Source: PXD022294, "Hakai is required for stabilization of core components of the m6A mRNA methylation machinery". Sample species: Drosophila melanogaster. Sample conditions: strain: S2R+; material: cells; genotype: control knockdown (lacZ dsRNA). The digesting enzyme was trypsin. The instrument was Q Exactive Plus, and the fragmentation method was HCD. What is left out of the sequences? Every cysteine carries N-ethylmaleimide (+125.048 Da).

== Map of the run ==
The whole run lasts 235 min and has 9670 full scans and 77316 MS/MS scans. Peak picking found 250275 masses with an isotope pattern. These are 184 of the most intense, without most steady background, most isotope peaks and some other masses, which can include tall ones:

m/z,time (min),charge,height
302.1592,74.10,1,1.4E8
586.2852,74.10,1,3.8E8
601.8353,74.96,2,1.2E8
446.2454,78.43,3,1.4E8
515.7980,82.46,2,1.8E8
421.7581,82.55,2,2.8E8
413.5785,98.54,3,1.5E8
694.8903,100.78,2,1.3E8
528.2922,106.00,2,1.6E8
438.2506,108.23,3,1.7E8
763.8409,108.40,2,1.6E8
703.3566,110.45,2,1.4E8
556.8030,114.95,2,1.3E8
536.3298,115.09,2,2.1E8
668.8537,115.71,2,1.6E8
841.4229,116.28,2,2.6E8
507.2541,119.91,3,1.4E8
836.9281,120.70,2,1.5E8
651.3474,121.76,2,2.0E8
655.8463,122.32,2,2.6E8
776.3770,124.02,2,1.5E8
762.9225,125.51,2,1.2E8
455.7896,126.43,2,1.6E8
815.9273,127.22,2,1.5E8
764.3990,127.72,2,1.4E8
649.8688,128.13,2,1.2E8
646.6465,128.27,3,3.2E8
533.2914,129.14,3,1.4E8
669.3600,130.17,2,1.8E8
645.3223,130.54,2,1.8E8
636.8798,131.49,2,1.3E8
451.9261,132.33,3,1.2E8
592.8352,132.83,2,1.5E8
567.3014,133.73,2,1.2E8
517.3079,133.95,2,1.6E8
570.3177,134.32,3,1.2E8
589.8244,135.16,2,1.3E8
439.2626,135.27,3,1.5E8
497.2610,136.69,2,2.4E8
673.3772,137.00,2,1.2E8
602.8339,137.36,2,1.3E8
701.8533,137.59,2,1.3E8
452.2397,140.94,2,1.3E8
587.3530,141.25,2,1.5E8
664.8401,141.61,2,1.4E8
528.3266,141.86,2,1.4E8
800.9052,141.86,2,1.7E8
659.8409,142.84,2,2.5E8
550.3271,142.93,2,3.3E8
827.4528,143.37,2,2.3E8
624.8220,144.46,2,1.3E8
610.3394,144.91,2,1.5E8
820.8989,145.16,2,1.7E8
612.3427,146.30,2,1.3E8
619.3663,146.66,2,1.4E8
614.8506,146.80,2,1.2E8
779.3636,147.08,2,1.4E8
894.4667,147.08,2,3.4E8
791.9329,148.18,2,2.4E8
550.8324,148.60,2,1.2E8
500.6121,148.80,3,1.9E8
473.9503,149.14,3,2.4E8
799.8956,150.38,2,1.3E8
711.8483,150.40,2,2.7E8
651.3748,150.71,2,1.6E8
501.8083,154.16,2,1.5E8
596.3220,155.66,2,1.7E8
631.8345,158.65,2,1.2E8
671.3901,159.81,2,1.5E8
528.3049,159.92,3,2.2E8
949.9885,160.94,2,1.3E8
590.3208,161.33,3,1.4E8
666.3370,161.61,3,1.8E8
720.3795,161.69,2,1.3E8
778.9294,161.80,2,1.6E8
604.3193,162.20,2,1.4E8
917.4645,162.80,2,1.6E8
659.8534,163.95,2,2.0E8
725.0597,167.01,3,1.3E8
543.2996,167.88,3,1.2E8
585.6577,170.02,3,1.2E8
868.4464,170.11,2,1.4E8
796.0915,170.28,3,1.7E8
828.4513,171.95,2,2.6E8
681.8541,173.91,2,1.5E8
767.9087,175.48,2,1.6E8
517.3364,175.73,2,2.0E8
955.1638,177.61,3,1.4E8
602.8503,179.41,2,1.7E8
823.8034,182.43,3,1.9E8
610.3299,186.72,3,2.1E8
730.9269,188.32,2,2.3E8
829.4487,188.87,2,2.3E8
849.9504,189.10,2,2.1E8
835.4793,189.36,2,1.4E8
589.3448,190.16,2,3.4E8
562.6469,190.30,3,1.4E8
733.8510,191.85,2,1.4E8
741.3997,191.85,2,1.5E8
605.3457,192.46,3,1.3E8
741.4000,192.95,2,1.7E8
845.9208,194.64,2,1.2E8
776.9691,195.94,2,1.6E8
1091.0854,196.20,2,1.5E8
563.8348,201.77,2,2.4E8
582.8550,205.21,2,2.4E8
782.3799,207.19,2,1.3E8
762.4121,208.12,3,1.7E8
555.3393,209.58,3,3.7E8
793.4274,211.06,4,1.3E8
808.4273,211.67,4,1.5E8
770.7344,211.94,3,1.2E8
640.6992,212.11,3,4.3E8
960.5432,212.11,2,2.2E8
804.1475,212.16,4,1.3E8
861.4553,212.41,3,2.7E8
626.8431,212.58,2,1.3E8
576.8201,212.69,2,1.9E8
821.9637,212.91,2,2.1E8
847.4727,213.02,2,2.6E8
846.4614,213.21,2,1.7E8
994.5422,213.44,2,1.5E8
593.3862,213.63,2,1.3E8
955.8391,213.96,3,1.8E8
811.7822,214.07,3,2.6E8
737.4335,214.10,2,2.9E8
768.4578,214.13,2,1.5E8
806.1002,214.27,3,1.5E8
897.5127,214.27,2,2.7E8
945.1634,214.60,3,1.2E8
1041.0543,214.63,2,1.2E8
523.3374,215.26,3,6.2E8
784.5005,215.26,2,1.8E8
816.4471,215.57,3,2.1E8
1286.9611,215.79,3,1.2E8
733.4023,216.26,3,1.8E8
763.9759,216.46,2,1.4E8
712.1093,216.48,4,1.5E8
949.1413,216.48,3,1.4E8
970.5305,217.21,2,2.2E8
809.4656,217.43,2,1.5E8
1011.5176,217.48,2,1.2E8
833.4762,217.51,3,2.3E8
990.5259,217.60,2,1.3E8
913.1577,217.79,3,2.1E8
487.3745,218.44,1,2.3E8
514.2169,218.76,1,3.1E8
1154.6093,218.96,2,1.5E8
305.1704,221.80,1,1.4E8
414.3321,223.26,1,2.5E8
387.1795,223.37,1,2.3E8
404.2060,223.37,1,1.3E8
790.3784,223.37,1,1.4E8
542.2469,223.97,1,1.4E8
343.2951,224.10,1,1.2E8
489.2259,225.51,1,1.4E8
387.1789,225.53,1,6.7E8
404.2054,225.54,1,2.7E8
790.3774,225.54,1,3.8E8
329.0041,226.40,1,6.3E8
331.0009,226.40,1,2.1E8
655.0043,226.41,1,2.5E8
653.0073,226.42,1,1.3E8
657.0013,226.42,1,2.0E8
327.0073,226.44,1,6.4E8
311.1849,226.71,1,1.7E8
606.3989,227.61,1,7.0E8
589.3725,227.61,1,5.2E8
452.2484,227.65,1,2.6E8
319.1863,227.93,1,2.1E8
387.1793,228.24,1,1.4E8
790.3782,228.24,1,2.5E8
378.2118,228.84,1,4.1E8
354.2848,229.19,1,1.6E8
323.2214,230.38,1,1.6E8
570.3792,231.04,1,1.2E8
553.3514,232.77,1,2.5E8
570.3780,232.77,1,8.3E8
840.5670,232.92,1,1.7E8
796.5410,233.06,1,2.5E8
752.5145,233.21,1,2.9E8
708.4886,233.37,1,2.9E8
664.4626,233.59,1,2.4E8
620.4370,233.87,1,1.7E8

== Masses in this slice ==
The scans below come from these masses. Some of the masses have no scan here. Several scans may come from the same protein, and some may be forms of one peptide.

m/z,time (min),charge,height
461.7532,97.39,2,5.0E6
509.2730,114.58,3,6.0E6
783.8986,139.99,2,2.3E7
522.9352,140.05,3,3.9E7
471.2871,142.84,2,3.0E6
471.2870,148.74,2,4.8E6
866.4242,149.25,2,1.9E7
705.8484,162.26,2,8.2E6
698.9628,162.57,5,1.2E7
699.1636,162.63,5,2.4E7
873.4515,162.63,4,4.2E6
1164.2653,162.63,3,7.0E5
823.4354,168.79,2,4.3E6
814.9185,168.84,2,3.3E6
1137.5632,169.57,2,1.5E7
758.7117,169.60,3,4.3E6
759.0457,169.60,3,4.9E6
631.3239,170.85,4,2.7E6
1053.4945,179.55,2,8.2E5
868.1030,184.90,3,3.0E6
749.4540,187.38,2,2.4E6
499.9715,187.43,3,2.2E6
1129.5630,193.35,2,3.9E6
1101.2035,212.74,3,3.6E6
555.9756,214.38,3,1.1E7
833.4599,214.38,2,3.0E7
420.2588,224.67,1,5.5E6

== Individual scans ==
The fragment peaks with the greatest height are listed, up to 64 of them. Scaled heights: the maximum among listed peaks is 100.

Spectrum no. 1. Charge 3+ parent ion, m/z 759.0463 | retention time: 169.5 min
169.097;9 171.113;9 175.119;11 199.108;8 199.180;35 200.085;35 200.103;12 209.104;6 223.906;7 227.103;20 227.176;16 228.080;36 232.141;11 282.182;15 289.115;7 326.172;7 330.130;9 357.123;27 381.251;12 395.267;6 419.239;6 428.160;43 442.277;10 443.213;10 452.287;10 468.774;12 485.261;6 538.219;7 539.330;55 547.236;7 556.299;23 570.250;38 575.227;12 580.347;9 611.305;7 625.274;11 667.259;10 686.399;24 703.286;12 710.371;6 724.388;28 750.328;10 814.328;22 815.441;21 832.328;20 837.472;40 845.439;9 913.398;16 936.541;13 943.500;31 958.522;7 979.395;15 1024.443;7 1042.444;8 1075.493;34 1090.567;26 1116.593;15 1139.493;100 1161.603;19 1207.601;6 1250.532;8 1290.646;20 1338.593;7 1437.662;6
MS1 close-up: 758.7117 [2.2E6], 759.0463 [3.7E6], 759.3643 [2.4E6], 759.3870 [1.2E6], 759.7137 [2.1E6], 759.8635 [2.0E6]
What each peak is: {"y4": 538.219, "y5": 667.259, "y6": 814.328, "y7": 913.398, "y8": 1042.444, "y9": 1139.493, "y9^2": 570.250, "y11": 1338.593, "y12": 1437.662, "b2": 227.176, "b4": 485.261, "b5": 556.299, "b7": 724.388, "b8": 837.472, "b9": 936.541, "y6-64": 750.328, "y9-64": 1075.493, "y10-17": 1250.532, "y10-18^2": 625.274, "a2": 199.180, "PAI internal": 282.182, "PEV internal": 326.172, "EEA internal": 330.130, "PAIV internal": 381.251, "IEEA internal": 443.213, "PAIVA internal": 452.287, "PAIVAQ internal": 580.347}
Call: IIEEAPAIVAQPEVFEDM[Oxidation]EK at M+1 (99%)

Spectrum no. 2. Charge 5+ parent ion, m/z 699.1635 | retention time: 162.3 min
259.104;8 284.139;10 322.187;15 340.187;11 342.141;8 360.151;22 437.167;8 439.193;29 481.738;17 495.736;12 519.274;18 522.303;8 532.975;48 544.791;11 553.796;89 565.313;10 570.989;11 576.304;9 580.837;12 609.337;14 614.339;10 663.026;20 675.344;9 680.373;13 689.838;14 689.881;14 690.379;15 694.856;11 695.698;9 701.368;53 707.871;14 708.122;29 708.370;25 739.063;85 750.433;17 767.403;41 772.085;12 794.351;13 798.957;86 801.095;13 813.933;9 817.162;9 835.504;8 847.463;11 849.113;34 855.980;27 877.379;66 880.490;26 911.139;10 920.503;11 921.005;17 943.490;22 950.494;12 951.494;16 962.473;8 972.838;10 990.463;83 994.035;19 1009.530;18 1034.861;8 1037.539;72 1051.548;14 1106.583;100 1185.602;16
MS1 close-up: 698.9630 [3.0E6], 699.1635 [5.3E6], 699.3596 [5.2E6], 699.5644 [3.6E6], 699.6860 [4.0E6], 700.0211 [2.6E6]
What each peak is: {"y11^2": 580.837, "y14^2": 750.433, "y15^2": 798.957, "y15^3": 532.975, "y16^2": 855.980, "y16^3": 570.989, "y17^2": 920.503, "y18^2": 994.035, "y18^3": 663.026, "y19^2": 1051.548, "y19^3": 701.368, "y20^3": 739.063, "y21^3": 772.085, "y22^3": 801.095, "y24^3": 849.113, "y25^3": 911.139, "y26^3": 943.490, "b5": 576.304, "y16-17^2": 847.463, "YGES internal": 437.167, "y17^2 iso1": 921.005}
Call: LLYGESPWGSSVIDFENPPNKPRPSGHVIAAR at M+1 (90%)

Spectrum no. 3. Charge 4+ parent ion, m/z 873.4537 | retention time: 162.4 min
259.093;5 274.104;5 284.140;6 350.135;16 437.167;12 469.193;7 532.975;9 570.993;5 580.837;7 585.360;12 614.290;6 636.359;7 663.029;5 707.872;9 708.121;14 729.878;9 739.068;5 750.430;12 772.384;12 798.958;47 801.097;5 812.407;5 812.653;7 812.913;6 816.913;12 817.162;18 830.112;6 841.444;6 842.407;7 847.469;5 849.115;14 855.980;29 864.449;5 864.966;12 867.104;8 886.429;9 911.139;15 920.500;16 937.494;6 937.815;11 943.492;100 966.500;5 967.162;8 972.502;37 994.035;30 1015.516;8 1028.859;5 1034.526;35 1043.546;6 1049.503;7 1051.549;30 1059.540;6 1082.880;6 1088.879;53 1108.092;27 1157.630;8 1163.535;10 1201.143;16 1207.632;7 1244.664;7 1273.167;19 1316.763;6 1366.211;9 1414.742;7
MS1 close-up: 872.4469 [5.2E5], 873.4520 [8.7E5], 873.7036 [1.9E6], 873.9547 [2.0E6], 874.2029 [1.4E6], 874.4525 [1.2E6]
What each peak is: {"y11^2": 580.837, "y14^2": 750.430, "y15^2": 798.958, "y15^3": 532.975, "y16^2": 855.980, "y16^3": 570.993, "y17^2": 920.500, "y18^2": 994.035, "y18^3": 663.029, "y19^2": 1051.549, "y20^2": 1108.092, "y20^3": 739.068, "y21^2": 1157.630, "y22^2": 1201.143, "y22^3": 801.097, "y23^2": 1244.664, "y23^3": 830.112, "y24^2": 1273.167, "y24^3": 849.115, "y25^2": 1366.211, "y25^3": 911.139, "y26^2": 1414.742, "y26^3": 943.492, "y27^3": 972.502, "y28^3": 1015.516, "y29^3": 1034.526, "y30^3": 1088.879, "y30^4": 816.913, "y16-17^2": 847.469, "GES internal": 274.104, "PW internal": 284.140, "YGE internal": 350.135, "YGES internal": 437.167, "PWGSSV internal": 614.290, "y30^4 iso1": 817.162}
Call: LLYGESPWGSSVIDFENPPNKPRPSGHVIAAR (99%)

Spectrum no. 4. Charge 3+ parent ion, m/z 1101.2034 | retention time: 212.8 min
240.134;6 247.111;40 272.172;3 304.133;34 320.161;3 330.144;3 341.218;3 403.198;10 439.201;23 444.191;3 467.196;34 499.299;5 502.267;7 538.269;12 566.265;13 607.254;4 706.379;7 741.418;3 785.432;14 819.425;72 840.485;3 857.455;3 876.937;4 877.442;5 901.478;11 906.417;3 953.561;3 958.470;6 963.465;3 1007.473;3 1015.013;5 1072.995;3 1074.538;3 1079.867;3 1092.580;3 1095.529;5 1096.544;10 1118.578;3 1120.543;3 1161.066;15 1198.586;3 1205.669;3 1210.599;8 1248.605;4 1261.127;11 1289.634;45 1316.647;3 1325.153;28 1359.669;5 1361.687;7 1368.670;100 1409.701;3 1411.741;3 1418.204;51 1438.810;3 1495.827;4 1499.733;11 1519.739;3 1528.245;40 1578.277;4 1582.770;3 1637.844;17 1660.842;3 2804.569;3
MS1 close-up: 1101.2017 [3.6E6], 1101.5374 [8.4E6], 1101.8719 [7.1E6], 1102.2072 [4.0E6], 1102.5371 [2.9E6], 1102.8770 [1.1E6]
What each peak is: {"y2": 272.172, "y4": 499.299, "y11": 1411.741, "y11^2": 706.379, "y13": 1637.844, "y13^2": 819.425, "y14^2": 876.937, "y15^2": 958.470, "y16^2": 1015.013, "y17^2": 1096.544, "y18^2": 1161.066, "y19^2": 1210.599, "y20^2": 1261.127, "y21^2": 1289.634, "y22^2": 1325.153, "y23^2": 1368.670, "y24^2": 1418.204, "y25^2": 1499.733, "y26^2": 1528.245, "b2": 247.111, "b3": 304.133, "b4": 467.196, "b5": 566.265, "y22-17^2": 1316.647, "y23-18^2": 1359.669, "y24-17^2": 1409.701, "y26-17^2": 1519.739, "b3-64": 240.134, "b4-64": 403.198, "b5-64": 502.267, "b10-18": 963.465, "a4": 439.201, "a5": 538.269, "parent-64^3": 1079.867, "parent-17^3": 1095.529, "VGY internal": 320.161, "y14^2 iso1": 877.442}
Call: M[Oxidation]VGYVSAGTVEYLYDPEGRYFFLELNPR (99%)

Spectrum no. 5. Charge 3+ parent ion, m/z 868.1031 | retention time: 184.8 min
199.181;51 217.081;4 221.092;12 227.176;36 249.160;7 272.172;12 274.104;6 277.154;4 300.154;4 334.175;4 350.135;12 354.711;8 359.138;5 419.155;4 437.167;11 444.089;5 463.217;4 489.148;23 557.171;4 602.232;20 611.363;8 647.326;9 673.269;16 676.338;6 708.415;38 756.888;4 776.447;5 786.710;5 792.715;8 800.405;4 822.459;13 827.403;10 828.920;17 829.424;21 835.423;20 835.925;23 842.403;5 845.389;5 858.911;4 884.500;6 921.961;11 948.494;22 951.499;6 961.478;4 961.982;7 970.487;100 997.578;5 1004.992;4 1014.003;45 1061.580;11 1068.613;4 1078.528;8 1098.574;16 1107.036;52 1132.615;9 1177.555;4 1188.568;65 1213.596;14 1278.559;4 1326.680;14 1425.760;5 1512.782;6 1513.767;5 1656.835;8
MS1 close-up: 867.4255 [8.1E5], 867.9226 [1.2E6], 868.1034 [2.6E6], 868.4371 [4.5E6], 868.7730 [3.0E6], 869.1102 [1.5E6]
Relative to scan 3, this peptide measures about 888.50 Da lighter. Shifted by that mass, divided by the ion's charge: scan 3's y15^2 to 354.711 (y6^2 here), y22^2 to 756.888 (y13^2 here), y23^2 to 800.405 (y14^2 here), y24^2 to 828.920 (y15^2 here), y25^2 to 921.961 (y16^2 here).
What each peak is: {"y2": 272.172, "y5": 611.363, "y6": 708.415, "y6^2": 354.711, "y7": 822.459, "y8": 951.499, "y9": 1098.574, "y10": 1213.596, "y11": 1326.680, "y12": 1425.760, "y13": 1512.782, "y13^2": 756.888, "y14^2": 800.405, "y15": 1656.835, "y15^2": 828.920, "y16^2": 921.961, "y17^2": 970.487, "y18^2": 1014.003, "y19^2": 1078.528, "y20^2": 1107.036, "y21^2": 1188.568, "y21^3": 792.715, "b2": 227.176, "b11": 1177.555, "y17-18^2": 961.478, "y17-17^2": 961.982, "y18-18^2": 1004.992, "a2": 199.181, "ES internal": 217.081, "YG internal": 221.092, "LY-28 internal": 249.160, "GES internal": 274.104, "LY internal": 277.154, "LYG internal": 334.175, "YGE internal": 350.135, "YGES internal": 437.167, "LYGE internal": 463.217, "y15^2 iso1": 829.424}
Call: LLYGESPWGSSVIDFENPPNKPR (99%)

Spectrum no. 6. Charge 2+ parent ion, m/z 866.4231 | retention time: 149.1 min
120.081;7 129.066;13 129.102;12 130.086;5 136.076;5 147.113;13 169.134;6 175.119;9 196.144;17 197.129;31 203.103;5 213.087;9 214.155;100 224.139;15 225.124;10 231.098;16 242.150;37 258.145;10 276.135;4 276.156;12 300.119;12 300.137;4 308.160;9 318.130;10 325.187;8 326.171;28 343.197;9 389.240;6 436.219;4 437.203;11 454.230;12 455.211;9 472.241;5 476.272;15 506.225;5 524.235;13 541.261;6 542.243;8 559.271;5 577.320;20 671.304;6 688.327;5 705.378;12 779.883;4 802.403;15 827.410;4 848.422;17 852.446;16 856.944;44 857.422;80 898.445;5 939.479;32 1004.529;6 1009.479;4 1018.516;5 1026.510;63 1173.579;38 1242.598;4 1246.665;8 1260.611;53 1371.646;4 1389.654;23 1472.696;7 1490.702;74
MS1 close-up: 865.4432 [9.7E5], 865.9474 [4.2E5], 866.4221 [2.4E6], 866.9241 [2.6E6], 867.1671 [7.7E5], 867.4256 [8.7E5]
What each peak is: {"y1": 147.113, "y2": 276.156, "y3": 389.240, "y4": 476.272, "y5": 577.320, "y6": 705.378, "y7": 852.446, "y8": 939.479, "y9": 1026.510, "y10": 1173.579, "y11": 1260.611, "y12": 1389.654, "y13": 1490.702, "y14^2": 802.403, "b2": 242.150, "b3": 343.197, "b4": 472.241, "b5": 559.271, "y1-18": 129.102, "y1-17": 130.086, "y2-18": 258.145, "y11-18": 1242.598, "y12-18": 1371.646, "y13-18": 1472.696, "b2-18": 224.139, "b2-17": 225.124, "b3-18": 325.187, "b3-17": 326.171, "b4-18": 454.230, "b4-17": 455.211, "b5-18": 541.261, "b5-17": 542.243, "b6-18": 688.327, "a2": 214.155, "parent-18^2": 857.422, "TE-28 internal": 203.103, "TE-18 internal": 213.087, "TE internal": 231.098, "FQ internal": 276.135, "TES-18 internal": 300.119, "TES internal": 318.130, "immonium F": 120.081}
Call: QITESFSSFQTSLEK (99%)

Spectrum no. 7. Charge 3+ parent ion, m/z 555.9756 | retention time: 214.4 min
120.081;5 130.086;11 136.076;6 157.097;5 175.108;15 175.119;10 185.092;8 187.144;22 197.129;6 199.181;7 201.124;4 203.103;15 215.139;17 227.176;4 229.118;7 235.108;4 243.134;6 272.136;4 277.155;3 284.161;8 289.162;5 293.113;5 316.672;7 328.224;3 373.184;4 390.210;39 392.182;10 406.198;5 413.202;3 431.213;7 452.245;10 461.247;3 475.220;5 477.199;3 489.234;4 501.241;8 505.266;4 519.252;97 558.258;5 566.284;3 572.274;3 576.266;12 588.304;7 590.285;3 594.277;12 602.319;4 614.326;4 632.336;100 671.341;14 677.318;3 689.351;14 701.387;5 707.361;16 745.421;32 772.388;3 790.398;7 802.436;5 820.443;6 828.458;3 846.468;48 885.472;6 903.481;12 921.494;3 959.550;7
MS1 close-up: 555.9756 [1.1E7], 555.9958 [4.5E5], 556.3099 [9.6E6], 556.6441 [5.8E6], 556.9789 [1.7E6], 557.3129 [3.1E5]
What each peak is: {"y1": 175.119, "y2": 289.162, "y3": 390.210, "y4": 519.252, "y5": 632.336, "y5^2": 316.672, "y6": 745.421, "y7": 846.468, "y8": 959.550, "b2": 203.103, "b4": 431.213, "b5": 594.277, "b6": 707.361, "b7": 820.443, "b8": 921.494, "y2-17": 272.136, "y3-17": 373.184, "y4-18": 501.241, "y5-18": 614.326, "y7-18": 828.458, "b2-18": 185.092, "b3-18": 284.161, "b4-18": 413.202, "b5-18": 576.266, "b6-18": 689.351, "b7-18": 802.436, "b8-18": 903.481, "a2": 175.108, "a5": 566.284, "IT-28 internal": 187.144, "IT-18 internal": 197.129, "LI-28 internal": 199.181, "TV internal": 201.124, "IT internal": 215.139, "LI internal": 227.176, "VE internal": 229.118, "LE internal": 243.134, "YL internal": 277.155, "EY internal": 293.113, "LIT internal": 328.224, "VEY internal": 392.182, "EYL internal": 406.198, "VEYL internal": 505.266, "immonium Y": 136.076}
Call: TTVEYLITLLETNR (99%)

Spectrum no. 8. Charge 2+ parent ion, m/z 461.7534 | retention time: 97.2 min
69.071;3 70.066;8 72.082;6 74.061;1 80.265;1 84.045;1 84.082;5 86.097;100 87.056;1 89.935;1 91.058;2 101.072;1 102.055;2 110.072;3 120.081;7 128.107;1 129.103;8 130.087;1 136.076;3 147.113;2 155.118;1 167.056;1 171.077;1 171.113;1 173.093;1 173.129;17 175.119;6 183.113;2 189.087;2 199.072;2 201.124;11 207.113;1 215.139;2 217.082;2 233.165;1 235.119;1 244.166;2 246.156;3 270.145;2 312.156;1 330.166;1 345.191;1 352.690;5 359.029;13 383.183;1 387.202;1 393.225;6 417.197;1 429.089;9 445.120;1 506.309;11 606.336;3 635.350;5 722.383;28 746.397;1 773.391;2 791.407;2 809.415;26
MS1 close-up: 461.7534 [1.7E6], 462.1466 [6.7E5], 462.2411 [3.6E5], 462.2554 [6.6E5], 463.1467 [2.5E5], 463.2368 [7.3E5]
What each peak is: {"y1": 175.119, "y2": 246.156, "y3": 393.225, "y4": 506.309, "y5": 635.350, "y6": 722.383, "y7": 809.415, "b2": 201.124, "b4": 417.197, "y6-18^2": 352.690, "y7-18": 791.407, "b2-18": 183.113, "b3-18": 270.145, "a2": 173.129, "SE-28 internal": 189.087, "SE-18 internal": 199.072, "SE internal": 217.082, "SEL-18 internal": 312.156, "SEL internal": 330.166, "immonium E-18": 84.045, "immonium L/I": 86.097, "immonium E": 102.055, "immonium F": 120.081}
Call: ISSELFAR (99%)

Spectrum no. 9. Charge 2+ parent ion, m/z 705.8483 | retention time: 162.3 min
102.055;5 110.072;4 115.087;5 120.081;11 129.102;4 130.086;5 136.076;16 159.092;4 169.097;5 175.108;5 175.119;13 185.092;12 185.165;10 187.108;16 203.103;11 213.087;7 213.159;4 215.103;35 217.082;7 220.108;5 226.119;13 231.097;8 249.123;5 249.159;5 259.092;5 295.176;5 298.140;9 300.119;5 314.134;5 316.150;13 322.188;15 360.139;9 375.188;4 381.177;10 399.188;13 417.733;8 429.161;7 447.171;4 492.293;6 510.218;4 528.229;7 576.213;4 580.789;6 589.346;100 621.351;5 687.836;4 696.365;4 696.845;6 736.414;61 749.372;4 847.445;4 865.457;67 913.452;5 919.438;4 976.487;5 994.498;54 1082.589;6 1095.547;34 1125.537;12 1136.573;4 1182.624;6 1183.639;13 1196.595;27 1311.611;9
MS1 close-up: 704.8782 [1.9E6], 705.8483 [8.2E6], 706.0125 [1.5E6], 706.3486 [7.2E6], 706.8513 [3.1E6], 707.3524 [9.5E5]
What each peak is: {"y1": 175.119, "y2": 322.188, "y4": 492.293, "y5": 589.346, "y6": 736.414, "y7": 865.457, "y8": 994.498, "y9": 1095.547, "y10": 1196.595, "y11": 1311.611, "b2": 215.103, "b3": 316.150, "y7-18": 847.445, "y8-18": 976.487, "b3-18": 298.140, "b4-18": 399.188, "b5-18": 528.229, "a2": 187.108, "parent-18^2": 696.845, "TT-28 internal": 175.108, "TT-18 internal": 185.092, "TT internal": 203.103, "TE-18 internal": 213.087, "DT internal": 217.082, "TE internal": 231.097, "EE internal": 259.092, "TEE internal": 360.139, "DTTE internal": 447.171, "immonium E": 102.055, "immonium F": 120.081}
Call: VDTTEEFPGLFR (99%)

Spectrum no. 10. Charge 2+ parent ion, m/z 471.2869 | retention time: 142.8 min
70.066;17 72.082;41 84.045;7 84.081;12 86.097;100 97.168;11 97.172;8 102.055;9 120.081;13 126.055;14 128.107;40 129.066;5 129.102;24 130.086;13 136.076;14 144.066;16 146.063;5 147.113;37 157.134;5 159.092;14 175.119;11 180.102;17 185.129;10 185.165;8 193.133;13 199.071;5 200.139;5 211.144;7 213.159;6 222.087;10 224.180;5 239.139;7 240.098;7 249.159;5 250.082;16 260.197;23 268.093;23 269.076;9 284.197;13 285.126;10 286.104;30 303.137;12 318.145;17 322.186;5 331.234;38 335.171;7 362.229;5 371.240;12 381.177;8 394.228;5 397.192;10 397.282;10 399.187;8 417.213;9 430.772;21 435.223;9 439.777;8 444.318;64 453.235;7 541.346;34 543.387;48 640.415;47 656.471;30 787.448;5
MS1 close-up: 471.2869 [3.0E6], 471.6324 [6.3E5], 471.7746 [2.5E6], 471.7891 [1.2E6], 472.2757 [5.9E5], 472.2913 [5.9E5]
What each peak is: {"y1": 147.113, "y2": 260.197, "y3": 331.234, "y4": 444.318, "y5": 543.387, "y6": 656.471, "b2": 286.104, "b3": 399.187, "y1-18": 129.102, "y1-17": 130.086, "b2-18": 268.093, "b2-17": 269.076, "b3-18": 381.177, "a1": 144.066, "IA-28 internal": 157.134, "IA internal": 185.129, "LV-28 internal": 185.165, "LV internal": 213.159, "VIA internal": 284.197, "LVIA internal": 397.282, "immonium V": 72.082, "immonium E-18": 84.045, "immonium K-17": 84.081, "immonium L/I": 86.097, "immonium E": 102.055}
Call: [Acetyl]-ENLVIALK (80%); or other (20%)

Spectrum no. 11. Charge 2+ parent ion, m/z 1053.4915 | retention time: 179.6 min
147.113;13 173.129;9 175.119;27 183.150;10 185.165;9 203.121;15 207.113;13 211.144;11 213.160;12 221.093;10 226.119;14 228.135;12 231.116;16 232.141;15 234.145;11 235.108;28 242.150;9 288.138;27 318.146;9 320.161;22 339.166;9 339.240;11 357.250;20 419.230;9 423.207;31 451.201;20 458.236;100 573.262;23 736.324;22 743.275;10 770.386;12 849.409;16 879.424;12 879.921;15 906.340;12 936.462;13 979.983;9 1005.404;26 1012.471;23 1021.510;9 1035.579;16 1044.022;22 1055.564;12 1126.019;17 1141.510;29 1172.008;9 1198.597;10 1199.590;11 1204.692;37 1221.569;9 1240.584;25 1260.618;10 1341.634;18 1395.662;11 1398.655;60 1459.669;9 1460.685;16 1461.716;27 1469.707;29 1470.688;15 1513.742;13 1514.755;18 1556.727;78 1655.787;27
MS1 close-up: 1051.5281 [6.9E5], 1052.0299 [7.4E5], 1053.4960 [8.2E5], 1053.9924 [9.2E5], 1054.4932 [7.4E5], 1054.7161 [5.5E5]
What each peak is: {"y1": 175.119, "y2": 232.141, "y4": 458.236, "y5": 573.262, "y6": 736.324, "y7": 849.409, "y8": 1012.471, "y9": 1141.510, "y10": 1240.584, "y11": 1341.634, "y12": 1398.655, "y14": 1556.727, "y15": 1655.787, "b2": 231.116, "b3": 288.138, "b4": 451.201, "a2": 203.121, "a4": 423.207, "GY internal": 221.093, "VGY internal": 320.161, "VGYV internal": 419.230}
Call: MVGYVSAGTVEYLYDPEGR (99%)

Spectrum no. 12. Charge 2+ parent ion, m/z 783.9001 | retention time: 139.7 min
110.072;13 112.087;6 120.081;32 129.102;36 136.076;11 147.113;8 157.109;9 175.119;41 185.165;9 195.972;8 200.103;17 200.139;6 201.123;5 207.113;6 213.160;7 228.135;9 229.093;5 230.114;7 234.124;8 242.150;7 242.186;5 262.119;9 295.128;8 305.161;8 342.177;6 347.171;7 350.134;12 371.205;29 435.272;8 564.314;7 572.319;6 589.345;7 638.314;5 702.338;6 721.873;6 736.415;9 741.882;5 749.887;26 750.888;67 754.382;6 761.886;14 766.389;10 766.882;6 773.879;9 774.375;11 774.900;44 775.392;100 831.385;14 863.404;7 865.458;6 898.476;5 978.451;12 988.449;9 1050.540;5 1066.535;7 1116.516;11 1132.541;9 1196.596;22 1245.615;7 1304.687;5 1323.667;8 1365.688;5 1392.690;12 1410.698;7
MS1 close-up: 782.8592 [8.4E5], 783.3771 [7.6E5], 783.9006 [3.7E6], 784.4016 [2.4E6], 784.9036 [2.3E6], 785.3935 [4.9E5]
Against scan 9, this peptide measures about 156.10 Da heavier. Recurring here: scan 9's y1, y5, y6, y7 and y10. Moved by the same mass: scan 9's b2 to 371.205 (b3 here).
What each peak is: {"y1": 175.119, "y3": 435.272, "y5": 589.345, "y6": 736.415, "y7": 865.458, "y10": 1196.596, "y12": 1410.698, "b3": 371.205, "b6": 702.338, "b7": 831.385, "b8": 978.451, "b11": 1245.615, "b12": 1392.690, "y1-18": 157.109, "y2-17": 305.161, "y5-17": 572.319, "parent-18^2": 774.900, "parent-17^2": 775.392, "immonium R-17": 112.087, "immonium F": 120.081}
Call: RVDTTEEFPGLFR (99%)

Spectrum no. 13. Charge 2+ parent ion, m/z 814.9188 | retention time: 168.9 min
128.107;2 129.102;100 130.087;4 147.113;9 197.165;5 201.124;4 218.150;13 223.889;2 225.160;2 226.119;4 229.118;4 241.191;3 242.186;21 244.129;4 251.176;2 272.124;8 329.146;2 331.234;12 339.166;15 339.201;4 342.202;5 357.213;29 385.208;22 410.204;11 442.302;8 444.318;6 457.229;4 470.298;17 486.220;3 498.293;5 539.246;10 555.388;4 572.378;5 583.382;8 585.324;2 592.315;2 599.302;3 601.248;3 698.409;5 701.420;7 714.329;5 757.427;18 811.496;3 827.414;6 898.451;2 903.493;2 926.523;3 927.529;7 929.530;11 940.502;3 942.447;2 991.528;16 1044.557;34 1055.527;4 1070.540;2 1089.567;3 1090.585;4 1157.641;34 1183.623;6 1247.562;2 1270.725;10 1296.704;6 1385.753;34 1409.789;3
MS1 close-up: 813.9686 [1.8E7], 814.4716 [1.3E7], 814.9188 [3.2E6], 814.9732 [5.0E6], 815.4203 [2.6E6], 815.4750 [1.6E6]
What each peak is: {"y1": 147.113, "y9": 991.528, "b3": 339.166, "b4": 410.204, "b5": 539.246, "b11": 1089.567, "y1-18": 129.102, "y1-17": 130.087, "y9-64": 927.529}
Call: [Gln->pyro-Glu]-QVQAEVPGSPIFVM[Oxidation]K (90%)
Looks chimeric with: IKDIIDLDEQILAK (2+), giving y2 218.150, b2 242.186, y3 331.234, b3 357.213, y4 444.318, b4 470.298, y5 572.378, b5 583.382, b6 698.409, y6 701.420, b7 811.496, b8 926.523, y8 929.530, y9 1044.557, y10 1157.641, b10 1183.623, y11 1270.725, b11 1296.704, y12 1385.753, b12 1409.789

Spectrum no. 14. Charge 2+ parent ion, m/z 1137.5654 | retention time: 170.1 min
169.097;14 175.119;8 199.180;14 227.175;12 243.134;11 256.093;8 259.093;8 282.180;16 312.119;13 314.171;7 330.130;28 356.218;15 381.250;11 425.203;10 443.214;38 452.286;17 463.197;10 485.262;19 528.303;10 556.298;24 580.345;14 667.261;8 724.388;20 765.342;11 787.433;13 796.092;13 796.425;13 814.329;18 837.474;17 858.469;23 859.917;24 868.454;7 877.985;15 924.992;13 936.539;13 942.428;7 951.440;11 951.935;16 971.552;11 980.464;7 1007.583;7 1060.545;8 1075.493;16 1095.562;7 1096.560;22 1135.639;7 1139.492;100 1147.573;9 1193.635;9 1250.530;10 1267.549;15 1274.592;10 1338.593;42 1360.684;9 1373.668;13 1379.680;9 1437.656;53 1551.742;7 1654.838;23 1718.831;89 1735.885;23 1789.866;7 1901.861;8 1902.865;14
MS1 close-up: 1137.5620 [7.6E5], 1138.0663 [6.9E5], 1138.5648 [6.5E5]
What each peak is: {"y5": 667.261, "y6": 814.329, "y9": 1139.492, "y10": 1267.549, "y11": 1338.593, "y12": 1437.656, "y15": 1718.831, "y15^2": 859.917, "y16": 1789.866, "b2": 227.175, "b3": 356.218, "b4": 485.262, "b5": 556.298, "b7": 724.388, "b8": 837.474, "b9": 936.539, "b10": 1007.583, "b11": 1135.639, "y9-64": 1075.493, "y10-17": 1250.530, "y11-64": 1274.592, "y15-64": 1654.838, "y17-17^2": 951.440, "a2": 199.180, "a5": 528.303, "AP internal": 169.097, "IE internal": 243.134, "EE internal": 259.093, "PAI internal": 282.180, "EEA-18 internal": 312.119, "EEA internal": 330.130, "PAIV internal": 381.250, "IEEA internal": 443.214, "PAIVA internal": 452.286, "PAIVAQ internal": 580.345, "y17-17^2 iso1": 951.935}
Call: IIEEAPAIVAQPEVFEDM[Oxidation]EK (99%)

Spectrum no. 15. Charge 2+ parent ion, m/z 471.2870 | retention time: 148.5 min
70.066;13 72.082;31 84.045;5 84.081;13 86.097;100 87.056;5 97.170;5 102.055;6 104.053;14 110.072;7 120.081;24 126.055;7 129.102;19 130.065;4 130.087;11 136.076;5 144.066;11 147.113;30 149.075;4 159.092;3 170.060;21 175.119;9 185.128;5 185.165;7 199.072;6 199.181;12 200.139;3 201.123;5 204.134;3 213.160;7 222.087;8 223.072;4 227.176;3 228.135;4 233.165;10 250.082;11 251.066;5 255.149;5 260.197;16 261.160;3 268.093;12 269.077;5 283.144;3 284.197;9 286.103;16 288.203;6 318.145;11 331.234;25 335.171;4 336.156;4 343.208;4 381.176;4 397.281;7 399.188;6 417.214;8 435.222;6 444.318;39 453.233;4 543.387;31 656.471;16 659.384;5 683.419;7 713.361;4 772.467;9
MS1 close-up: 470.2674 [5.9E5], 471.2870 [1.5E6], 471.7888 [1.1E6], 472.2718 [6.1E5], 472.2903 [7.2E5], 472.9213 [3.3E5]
What each peak is: {"y1": 147.113, "y2": 260.197, "y3": 331.234, "y4": 444.318, "y5": 543.387, "y6": 656.471, "b2": 286.103, "b3": 399.188, "y1-18": 129.102, "y1-17": 130.087, "b2-18": 268.093, "b2-17": 269.077, "b3-18": 381.176, "a1": 144.066, "IA internal": 185.128, "LV-28 internal": 185.165, "NL-28 internal": 200.139, "LV internal": 213.160, "NL internal": 228.135, "VIA internal": 284.197, "LVIA internal": 397.281, "immonium V": 72.082, "immonium E-18": 84.045, "immonium K-17": 84.081, "immonium L/I": 86.097, "immonium N": 87.056, "immonium E": 102.055}
Call: [Acetyl]-ENLVIALK (80%); or other (20%)

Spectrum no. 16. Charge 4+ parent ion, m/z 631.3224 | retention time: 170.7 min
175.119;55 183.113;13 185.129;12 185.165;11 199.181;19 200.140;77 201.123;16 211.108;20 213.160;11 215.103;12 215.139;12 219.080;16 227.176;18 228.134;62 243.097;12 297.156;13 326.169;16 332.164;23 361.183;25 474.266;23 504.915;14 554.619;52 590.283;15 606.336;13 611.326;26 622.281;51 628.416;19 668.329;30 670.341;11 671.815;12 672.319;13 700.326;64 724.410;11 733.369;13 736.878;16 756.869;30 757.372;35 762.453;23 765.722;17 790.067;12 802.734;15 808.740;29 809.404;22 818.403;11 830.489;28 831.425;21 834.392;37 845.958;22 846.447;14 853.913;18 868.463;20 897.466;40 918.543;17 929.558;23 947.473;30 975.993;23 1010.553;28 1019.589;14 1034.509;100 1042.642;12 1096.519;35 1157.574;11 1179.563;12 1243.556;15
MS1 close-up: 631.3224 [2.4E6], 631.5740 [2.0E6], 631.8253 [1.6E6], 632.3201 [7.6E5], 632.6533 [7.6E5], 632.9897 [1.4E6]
What each peak is: {"y1": 175.119, "y3": 361.183, "y4": 474.266, "y5": 611.326, "y6": 724.410, "y8": 868.463, "y9": 1096.519, "y10": 1243.556, "y10^2": 622.281, "y11^2": 671.815, "y12^2": 700.326, "y13^2": 756.869, "y13^3": 504.915, "y17^2": 975.993, "y20^3": 765.722, "b2": 228.134, "b8": 897.466, "b9": 1010.553, "y10-64": 1179.563, "y10-64^2": 590.283, "y12-64^2": 668.329, "b2-17": 211.108, "b3-18": 297.156, "b17-18^2": 947.473, "a2": 200.140, "SL-18 internal": 183.113, "IA internal": 185.129, "IL-28 internal": 199.181, "SL internal": 201.123, "IL internal": 227.176, "PDI internal": 326.169, "y11^2 iso1": 672.319, "y13^2 iso1": 757.372}
Call: VQSEKPDILLGVM[Oxidation]CGSLHIADR (99%)

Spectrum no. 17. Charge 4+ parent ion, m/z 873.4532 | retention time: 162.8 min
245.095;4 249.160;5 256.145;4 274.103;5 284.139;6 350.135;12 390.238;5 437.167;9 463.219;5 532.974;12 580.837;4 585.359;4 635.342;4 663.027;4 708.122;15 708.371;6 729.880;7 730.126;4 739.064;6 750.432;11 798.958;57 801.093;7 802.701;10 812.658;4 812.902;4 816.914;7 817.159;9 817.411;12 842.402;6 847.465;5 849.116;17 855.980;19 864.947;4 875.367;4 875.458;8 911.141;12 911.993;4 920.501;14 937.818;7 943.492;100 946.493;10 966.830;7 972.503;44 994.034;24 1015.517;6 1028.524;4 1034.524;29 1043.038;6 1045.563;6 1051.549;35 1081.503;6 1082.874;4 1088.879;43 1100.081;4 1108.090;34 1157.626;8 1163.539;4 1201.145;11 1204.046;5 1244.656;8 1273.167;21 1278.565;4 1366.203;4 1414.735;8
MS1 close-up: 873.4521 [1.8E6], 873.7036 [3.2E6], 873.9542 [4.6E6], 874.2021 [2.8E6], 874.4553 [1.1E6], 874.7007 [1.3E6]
The same precursor as scan 3 and at about the same time. Recurring here: that scan's y25^3, y26^2, y26^3, y27^3, y28^3, y29^3, y30^3 and y30^4.
What each peak is: {"y11^2": 580.837, "y14^2": 750.432, "y15^2": 798.958, "y15^3": 532.974, "y16^2": 855.980, "y17^2": 920.501, "y18^2": 994.034, "y18^3": 663.027, "y19^2": 1051.549, "y20^2": 1108.090, "y20^3": 739.064, "y21^2": 1157.626, "y22^2": 1201.145, "y22^3": 801.093, "y23^2": 1244.656, "y24^2": 1273.167, "y24^3": 849.116, "y25^2": 1366.203, "y25^3": 911.141, "y26^2": 1414.735, "y26^3": 943.492, "y27^3": 972.503, "y28^3": 1015.517, "y29^3": 1034.524, "y30^3": 1088.879, "y30^4": 816.914, "b3": 390.238, "y16-17^2": 847.465, "y17-17^2": 911.993, "y19-17^2": 1043.038, "PW-28 internal": 256.145, "GES internal": 274.103, "PW internal": 284.139, "YGE internal": 350.135, "YGES internal": 437.167, "LYGE internal": 463.219, "y30^4 iso1": 817.159, "y30^4 iso2": 817.411}
Call: LLYGESPWGSSVIDFENPPNKPRPSGHVIAAR (99%)

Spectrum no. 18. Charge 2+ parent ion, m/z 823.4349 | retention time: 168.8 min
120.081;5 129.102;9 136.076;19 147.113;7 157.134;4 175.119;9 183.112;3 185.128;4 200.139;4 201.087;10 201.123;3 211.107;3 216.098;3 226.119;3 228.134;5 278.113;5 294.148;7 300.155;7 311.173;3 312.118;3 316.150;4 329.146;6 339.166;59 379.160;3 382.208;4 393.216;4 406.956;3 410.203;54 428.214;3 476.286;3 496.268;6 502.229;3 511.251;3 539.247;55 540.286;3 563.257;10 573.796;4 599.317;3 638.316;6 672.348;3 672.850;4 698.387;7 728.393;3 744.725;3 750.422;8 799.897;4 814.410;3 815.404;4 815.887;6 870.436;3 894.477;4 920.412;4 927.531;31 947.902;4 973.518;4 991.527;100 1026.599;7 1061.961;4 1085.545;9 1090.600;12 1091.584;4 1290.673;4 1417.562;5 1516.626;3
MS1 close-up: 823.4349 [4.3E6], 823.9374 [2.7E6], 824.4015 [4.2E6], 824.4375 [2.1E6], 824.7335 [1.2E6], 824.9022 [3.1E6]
What each peak is: {"y1": 147.113, "y2": 294.148, "y3": 393.216, "y4": 540.286, "y6": 750.422, "y8": 894.477, "y9": 991.527, "y9^2": 496.268, "y10": 1090.600, "y12": 1290.673, "b2": 228.134, "y1-18": 129.102, "y4-64": 476.286, "y9-64": 927.531, "y9-18": 973.518, "y10-64": 1026.599, "b2-17": 211.107, "b3-17": 339.166, "b4-17": 410.203, "b5-17": 539.247, "b6-17": 638.316, "a2": 200.139, "AE internal": 201.087, "AEV internal": 300.155, "QAE internal": 329.146, "VQAE internal": 428.214, "PGSPIF internal": 599.317, "immonium F": 120.081}
Call: QVQAEVPGSPIFVM[Oxidation]K (99%)

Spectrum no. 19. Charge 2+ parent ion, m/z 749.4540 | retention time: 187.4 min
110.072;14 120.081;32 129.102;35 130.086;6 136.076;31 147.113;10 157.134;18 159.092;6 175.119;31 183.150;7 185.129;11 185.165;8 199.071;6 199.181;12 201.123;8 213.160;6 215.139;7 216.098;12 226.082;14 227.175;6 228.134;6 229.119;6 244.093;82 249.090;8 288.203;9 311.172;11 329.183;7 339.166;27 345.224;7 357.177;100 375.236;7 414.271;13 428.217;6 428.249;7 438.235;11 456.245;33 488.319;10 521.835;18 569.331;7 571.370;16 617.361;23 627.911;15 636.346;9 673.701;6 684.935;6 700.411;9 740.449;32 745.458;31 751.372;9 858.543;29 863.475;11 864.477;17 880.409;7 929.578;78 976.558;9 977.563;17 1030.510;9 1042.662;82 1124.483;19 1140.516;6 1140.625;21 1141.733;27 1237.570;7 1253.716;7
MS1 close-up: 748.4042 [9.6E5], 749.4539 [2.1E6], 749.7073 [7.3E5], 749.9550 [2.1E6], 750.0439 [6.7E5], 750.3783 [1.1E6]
What each peak is: {"y1": 175.119, "y2": 288.203, "y3": 375.236, "y4": 488.319, "y5": 617.361, "y6": 745.458, "y7": 858.543, "y8": 929.578, "y9": 1042.662, "y9^2": 521.835, "y10": 1141.733, "y10^2": 571.370, "y11^2": 627.911, "y12^2": 684.935, "b2": 244.093, "b3": 357.177, "b4": 456.245, "b5": 569.331, "b2-18": 226.082, "b3-18": 339.166, "b4-18": 438.235, "a2": 216.098, "a3": 329.183, "a4": 428.249, "parent-18^2": 740.449, "IA-28 internal": 157.134, "IA internal": 185.129, "LV-28 internal": 185.165, "LS internal": 201.123, "LV internal": 213.160, "NL internal": 228.134}
Call: ENLVIALKELSIR (99%)

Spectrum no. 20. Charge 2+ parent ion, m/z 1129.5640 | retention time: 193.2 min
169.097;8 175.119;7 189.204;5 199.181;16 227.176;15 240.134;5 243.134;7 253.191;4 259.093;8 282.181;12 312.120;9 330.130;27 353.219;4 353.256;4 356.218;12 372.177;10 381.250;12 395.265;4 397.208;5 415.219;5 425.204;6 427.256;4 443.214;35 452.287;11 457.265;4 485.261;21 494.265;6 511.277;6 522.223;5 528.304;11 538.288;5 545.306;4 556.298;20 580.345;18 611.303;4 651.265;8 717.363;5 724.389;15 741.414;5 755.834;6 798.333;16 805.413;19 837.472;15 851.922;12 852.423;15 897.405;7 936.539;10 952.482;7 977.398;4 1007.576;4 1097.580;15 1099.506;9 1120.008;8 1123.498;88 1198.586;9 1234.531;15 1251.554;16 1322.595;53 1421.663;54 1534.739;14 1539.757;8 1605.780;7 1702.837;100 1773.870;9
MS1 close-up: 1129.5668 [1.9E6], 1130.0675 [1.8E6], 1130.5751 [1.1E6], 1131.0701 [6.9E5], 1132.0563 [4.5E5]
Compared with scan 14, the neutral mass is about 16.00 Da lighter. The peaks in common include that scan's b2, b3, b4, b5, b7, b8, b9 and b10. Moved by the same mass: that scan's y5 to 651.265, y6 to 798.333, y9 to 1123.498, y10 to 1251.554, y11 to 1322.595.
What each peak is: {"y4": 522.223, "y5": 651.265, "y6": 798.333, "y7": 897.405, "y9": 1123.498, "y10": 1251.554, "y11": 1322.595, "y12": 1421.663, "y13": 1534.739, "y14": 1605.780, "y15": 1702.837, "y15^2": 851.922, "y16": 1773.870, "b2": 227.176, "b3": 356.218, "b4": 485.261, "b5": 556.298, "b7": 724.389, "b8": 837.472, "b9": 936.539, "b10": 1007.576, "y10-17": 1234.531, "b5-18": 538.288, "a2": 199.181, "a4": 457.265, "a5": 528.304, "AP internal": 169.097, "APA internal": 240.134, "IE internal": 243.134, "EE internal": 259.093, "PAI internal": 282.181, "EEA-18 internal": 312.120, "EEA internal": 330.130, "APAI internal": 353.219, "IEE internal": 372.177, "PAIV internal": 381.250, "IEEA internal": 443.214, "PAIVA internal": 452.287, "PAIVAQ internal": 580.345, "y15^2 iso1": 852.423}
Call: IIEEAPAIVAQPEVFEDMEK (99%)

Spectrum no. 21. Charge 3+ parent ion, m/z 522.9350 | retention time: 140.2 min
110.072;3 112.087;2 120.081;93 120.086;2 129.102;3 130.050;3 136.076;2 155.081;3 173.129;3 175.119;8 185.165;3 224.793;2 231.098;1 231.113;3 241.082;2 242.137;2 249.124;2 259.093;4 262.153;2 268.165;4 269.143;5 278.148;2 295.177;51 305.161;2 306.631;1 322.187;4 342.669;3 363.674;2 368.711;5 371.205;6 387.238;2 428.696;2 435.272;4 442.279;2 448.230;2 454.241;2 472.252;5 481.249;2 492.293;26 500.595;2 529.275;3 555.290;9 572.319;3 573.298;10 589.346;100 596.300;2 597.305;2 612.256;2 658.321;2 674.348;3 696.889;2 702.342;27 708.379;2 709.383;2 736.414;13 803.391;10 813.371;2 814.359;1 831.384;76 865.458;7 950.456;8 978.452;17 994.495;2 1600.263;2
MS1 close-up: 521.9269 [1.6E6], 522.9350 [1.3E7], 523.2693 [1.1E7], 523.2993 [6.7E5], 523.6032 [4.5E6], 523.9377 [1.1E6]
The same neutral mass as scan 12, in a different charge state and at about the same time. Recurring here: that scan's b6, b7, b8, y1, y3, y5, y6 and y7.
What each peak is: {"y1": 175.119, "y2": 322.187, "y3": 435.272, "y4": 492.293, "y5": 589.346, "y5^2": 295.177, "y6": 736.414, "y6^2": 368.711, "y7": 865.458, "y8": 994.495, "b3": 371.205, "b4": 472.252, "b5": 573.298, "b6": 702.342, "b7": 831.384, "b8": 978.452, "y2-17": 305.161, "y5-17": 572.319, "b2-17^2": 120.081, "b4-18": 454.241, "b5-18": 555.290, "b5-18^2": 278.148, "b6-18^2": 342.669, "b7-18": 813.371, "b7-17": 814.359, "a6": 674.348, "a7": 803.391, "a8": 950.456, "PG internal": 155.081, "TE internal": 231.098, "EE-18 internal": 241.082, "EE internal": 259.093, "PGL internal": 268.165, "immonium R-17": 112.087}
Call: RVDTTEEFPGLFR (99%)

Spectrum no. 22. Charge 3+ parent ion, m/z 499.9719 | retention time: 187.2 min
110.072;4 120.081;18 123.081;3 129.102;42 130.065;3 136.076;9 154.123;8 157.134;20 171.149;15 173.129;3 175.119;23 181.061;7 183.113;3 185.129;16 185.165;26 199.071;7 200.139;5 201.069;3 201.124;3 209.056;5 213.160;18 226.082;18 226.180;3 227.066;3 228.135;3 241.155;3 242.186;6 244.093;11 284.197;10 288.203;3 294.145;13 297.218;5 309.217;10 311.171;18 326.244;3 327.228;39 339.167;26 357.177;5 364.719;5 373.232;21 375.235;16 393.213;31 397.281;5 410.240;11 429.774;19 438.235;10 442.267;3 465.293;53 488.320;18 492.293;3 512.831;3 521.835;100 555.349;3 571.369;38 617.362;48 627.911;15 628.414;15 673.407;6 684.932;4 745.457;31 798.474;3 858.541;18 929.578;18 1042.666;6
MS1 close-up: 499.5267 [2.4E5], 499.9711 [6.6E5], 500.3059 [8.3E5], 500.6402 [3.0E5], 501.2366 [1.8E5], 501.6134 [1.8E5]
The same neutral mass as scan 19, at another charge and at about the same time. The peaks in common include scan 19's y6, y7, y8, y9, y9^2, y10^2, y11^2 and y12^2.
What each peak is: {"y1": 175.119, "y2": 288.203, "y3": 375.235, "y4": 488.320, "y5": 617.362, "y6": 745.457, "y6^2": 373.232, "y7": 858.541, "y7^2": 429.774, "y8": 929.578, "y8^2": 465.293, "y9": 1042.666, "y9^2": 521.835, "y10^2": 571.369, "y11^2": 627.911, "y12^2": 684.932, "b2": 244.093, "b3": 357.177, "y6-17^2": 364.719, "y9-18^2": 512.831, "b2-18": 226.082, "b2-17": 227.066, "b3-18": 339.167, "b4-18": 438.235, "IA-28 internal": 157.134, "LS-28 internal": 173.129, "LS-18 internal": 183.113, "IA internal": 185.129, "LV-28 internal": 185.165, "NL-28 internal": 200.139, "LS internal": 201.124, "LV internal": 213.160, "NL internal": 228.135, "LK internal": 242.186, "VIA internal": 284.197, "LVI internal": 326.244, "LVIA internal": 397.281, "ALKE internal": 442.267, "y11^2 iso1": 628.414}
Call: ENLVIALKELSIR (99%)

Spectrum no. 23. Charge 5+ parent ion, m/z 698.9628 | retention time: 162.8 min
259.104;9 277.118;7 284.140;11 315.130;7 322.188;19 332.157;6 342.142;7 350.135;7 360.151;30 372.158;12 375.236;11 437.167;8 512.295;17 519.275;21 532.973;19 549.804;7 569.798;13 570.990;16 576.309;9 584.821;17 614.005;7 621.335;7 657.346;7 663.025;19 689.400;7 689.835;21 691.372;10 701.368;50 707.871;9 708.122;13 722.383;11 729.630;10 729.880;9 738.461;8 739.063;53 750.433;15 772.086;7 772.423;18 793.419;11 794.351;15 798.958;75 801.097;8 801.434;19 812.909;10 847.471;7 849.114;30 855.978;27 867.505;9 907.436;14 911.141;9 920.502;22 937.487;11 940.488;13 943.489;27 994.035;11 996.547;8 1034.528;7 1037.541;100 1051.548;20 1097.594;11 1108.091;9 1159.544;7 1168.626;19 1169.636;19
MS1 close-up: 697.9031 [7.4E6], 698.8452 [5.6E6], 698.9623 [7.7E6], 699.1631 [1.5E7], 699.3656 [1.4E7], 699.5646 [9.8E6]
The same neutral mass as scan 17, in a different charge state and at about the same time. Shared peaks include that scan's y19^2, y20^2, y20^3, y22^3, y24^3, y25^3, y26^3 and y29^3.
What each peak is: {"y14^2": 750.433, "y15^2": 798.958, "y15^3": 532.973, "y16^2": 855.978, "y16^3": 570.990, "y17^2": 920.502, "y17^3": 614.005, "y18^2": 994.035, "y18^3": 663.025, "y19^2": 1051.548, "y19^3": 701.368, "y20^2": 1108.091, "y20^3": 739.063, "y21^3": 772.086, "y22^3": 801.097, "y24^3": 849.114, "y25^3": 911.141, "y26^3": 943.489, "y29^3": 1034.528, "y16-17^2": 847.471, "b11-18": 1159.544, "FE internal": 277.118, "PW internal": 284.140, "YGE internal": 350.135, "YGES internal": 437.167, "y21^3 iso1": 772.423, "y22^3 iso1": 801.434}
Call: LLYGESPWGSSVIDFENPPNKPRPSGHVIAAR (90%)

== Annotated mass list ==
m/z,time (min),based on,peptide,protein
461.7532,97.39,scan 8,ISSELFAR,Acc
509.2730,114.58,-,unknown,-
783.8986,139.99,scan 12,RVDTTEEFPGLFR,Acc
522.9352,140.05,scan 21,RVDTTEEFPGLFR,Acc
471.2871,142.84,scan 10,[Acetyl]-ENLVIALK (uncertain),"Acc, if the peptide is right"
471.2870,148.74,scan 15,[Acetyl]-ENLVIALK (uncertain),"Acc, if the peptide is right"
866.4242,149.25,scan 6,QITESFSSFQTSLEK,Acc
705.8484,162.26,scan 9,VDTTEEFPGLFR,Acc
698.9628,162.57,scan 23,LLYGESPWGSSVIDFENPPNKPRPSGHVIAAR,Acc
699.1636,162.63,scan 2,LLYGESPWGSSVIDFENPPNKPRPSGHVIAAR at M+1,Acc
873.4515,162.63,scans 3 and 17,LLYGESPWGSSVIDFENPPNKPRPSGHVIAAR,Acc
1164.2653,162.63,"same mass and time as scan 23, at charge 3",LLYGESPWGSSVIDFENPPNKPRPSGHVIAAR,Acc
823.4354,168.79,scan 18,QVQAEVPGSPIFVM[Oxidation]K,Acc
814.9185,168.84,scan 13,[Gln->pyro-Glu]-QVQAEVPGSPIFVM[Oxidation]K,Acc
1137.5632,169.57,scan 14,IIEEAPAIVAQPEVFEDM[Oxidation]EK,Acc
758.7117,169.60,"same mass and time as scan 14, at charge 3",IIEEAPAIVAQPEVFEDM[Oxidation]EK,Acc
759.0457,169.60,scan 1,IIEEAPAIVAQPEVFEDM[Oxidation]EK at M+1,Acc
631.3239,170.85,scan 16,VQSEKPDILLGVM[Oxidation]CGSLHIADR,Acc
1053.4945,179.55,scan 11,MVGYVSAGTVEYLYDPEGR,Acc
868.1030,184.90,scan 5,LLYGESPWGSSVIDFENPPNKPR,Acc
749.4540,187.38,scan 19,ENLVIALKELSIR,Acc
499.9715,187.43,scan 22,ENLVIALKELSIR,Acc
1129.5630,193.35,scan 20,IIEEAPAIVAQPEVFEDMEK,Acc
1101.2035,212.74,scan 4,M[Oxidation]VGYVSAGTVEYLYDPEGRYFFLELNPR,Acc
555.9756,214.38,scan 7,TTVEYLITLLETNR,Acc
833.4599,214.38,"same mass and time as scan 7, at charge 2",TTVEYLITLLETNR,Acc
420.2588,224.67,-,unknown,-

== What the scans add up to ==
- Scans 1, 2, 3, 4, 5, 6, 7, 8, 9, 11, 12, 13, 14, 16, 17, 18, 19, 20, 21, 22 and 23: 13 peptides of Acetyl-CoA carboxylase, isoform A (Acc, A1Z784). These scans cover residues 418-425, 460-487, 524-543, 551-578, 615-646, 709-721, 726-739 and 758-794 of its 2482 residues. Scans 10 and 15 may belong here too.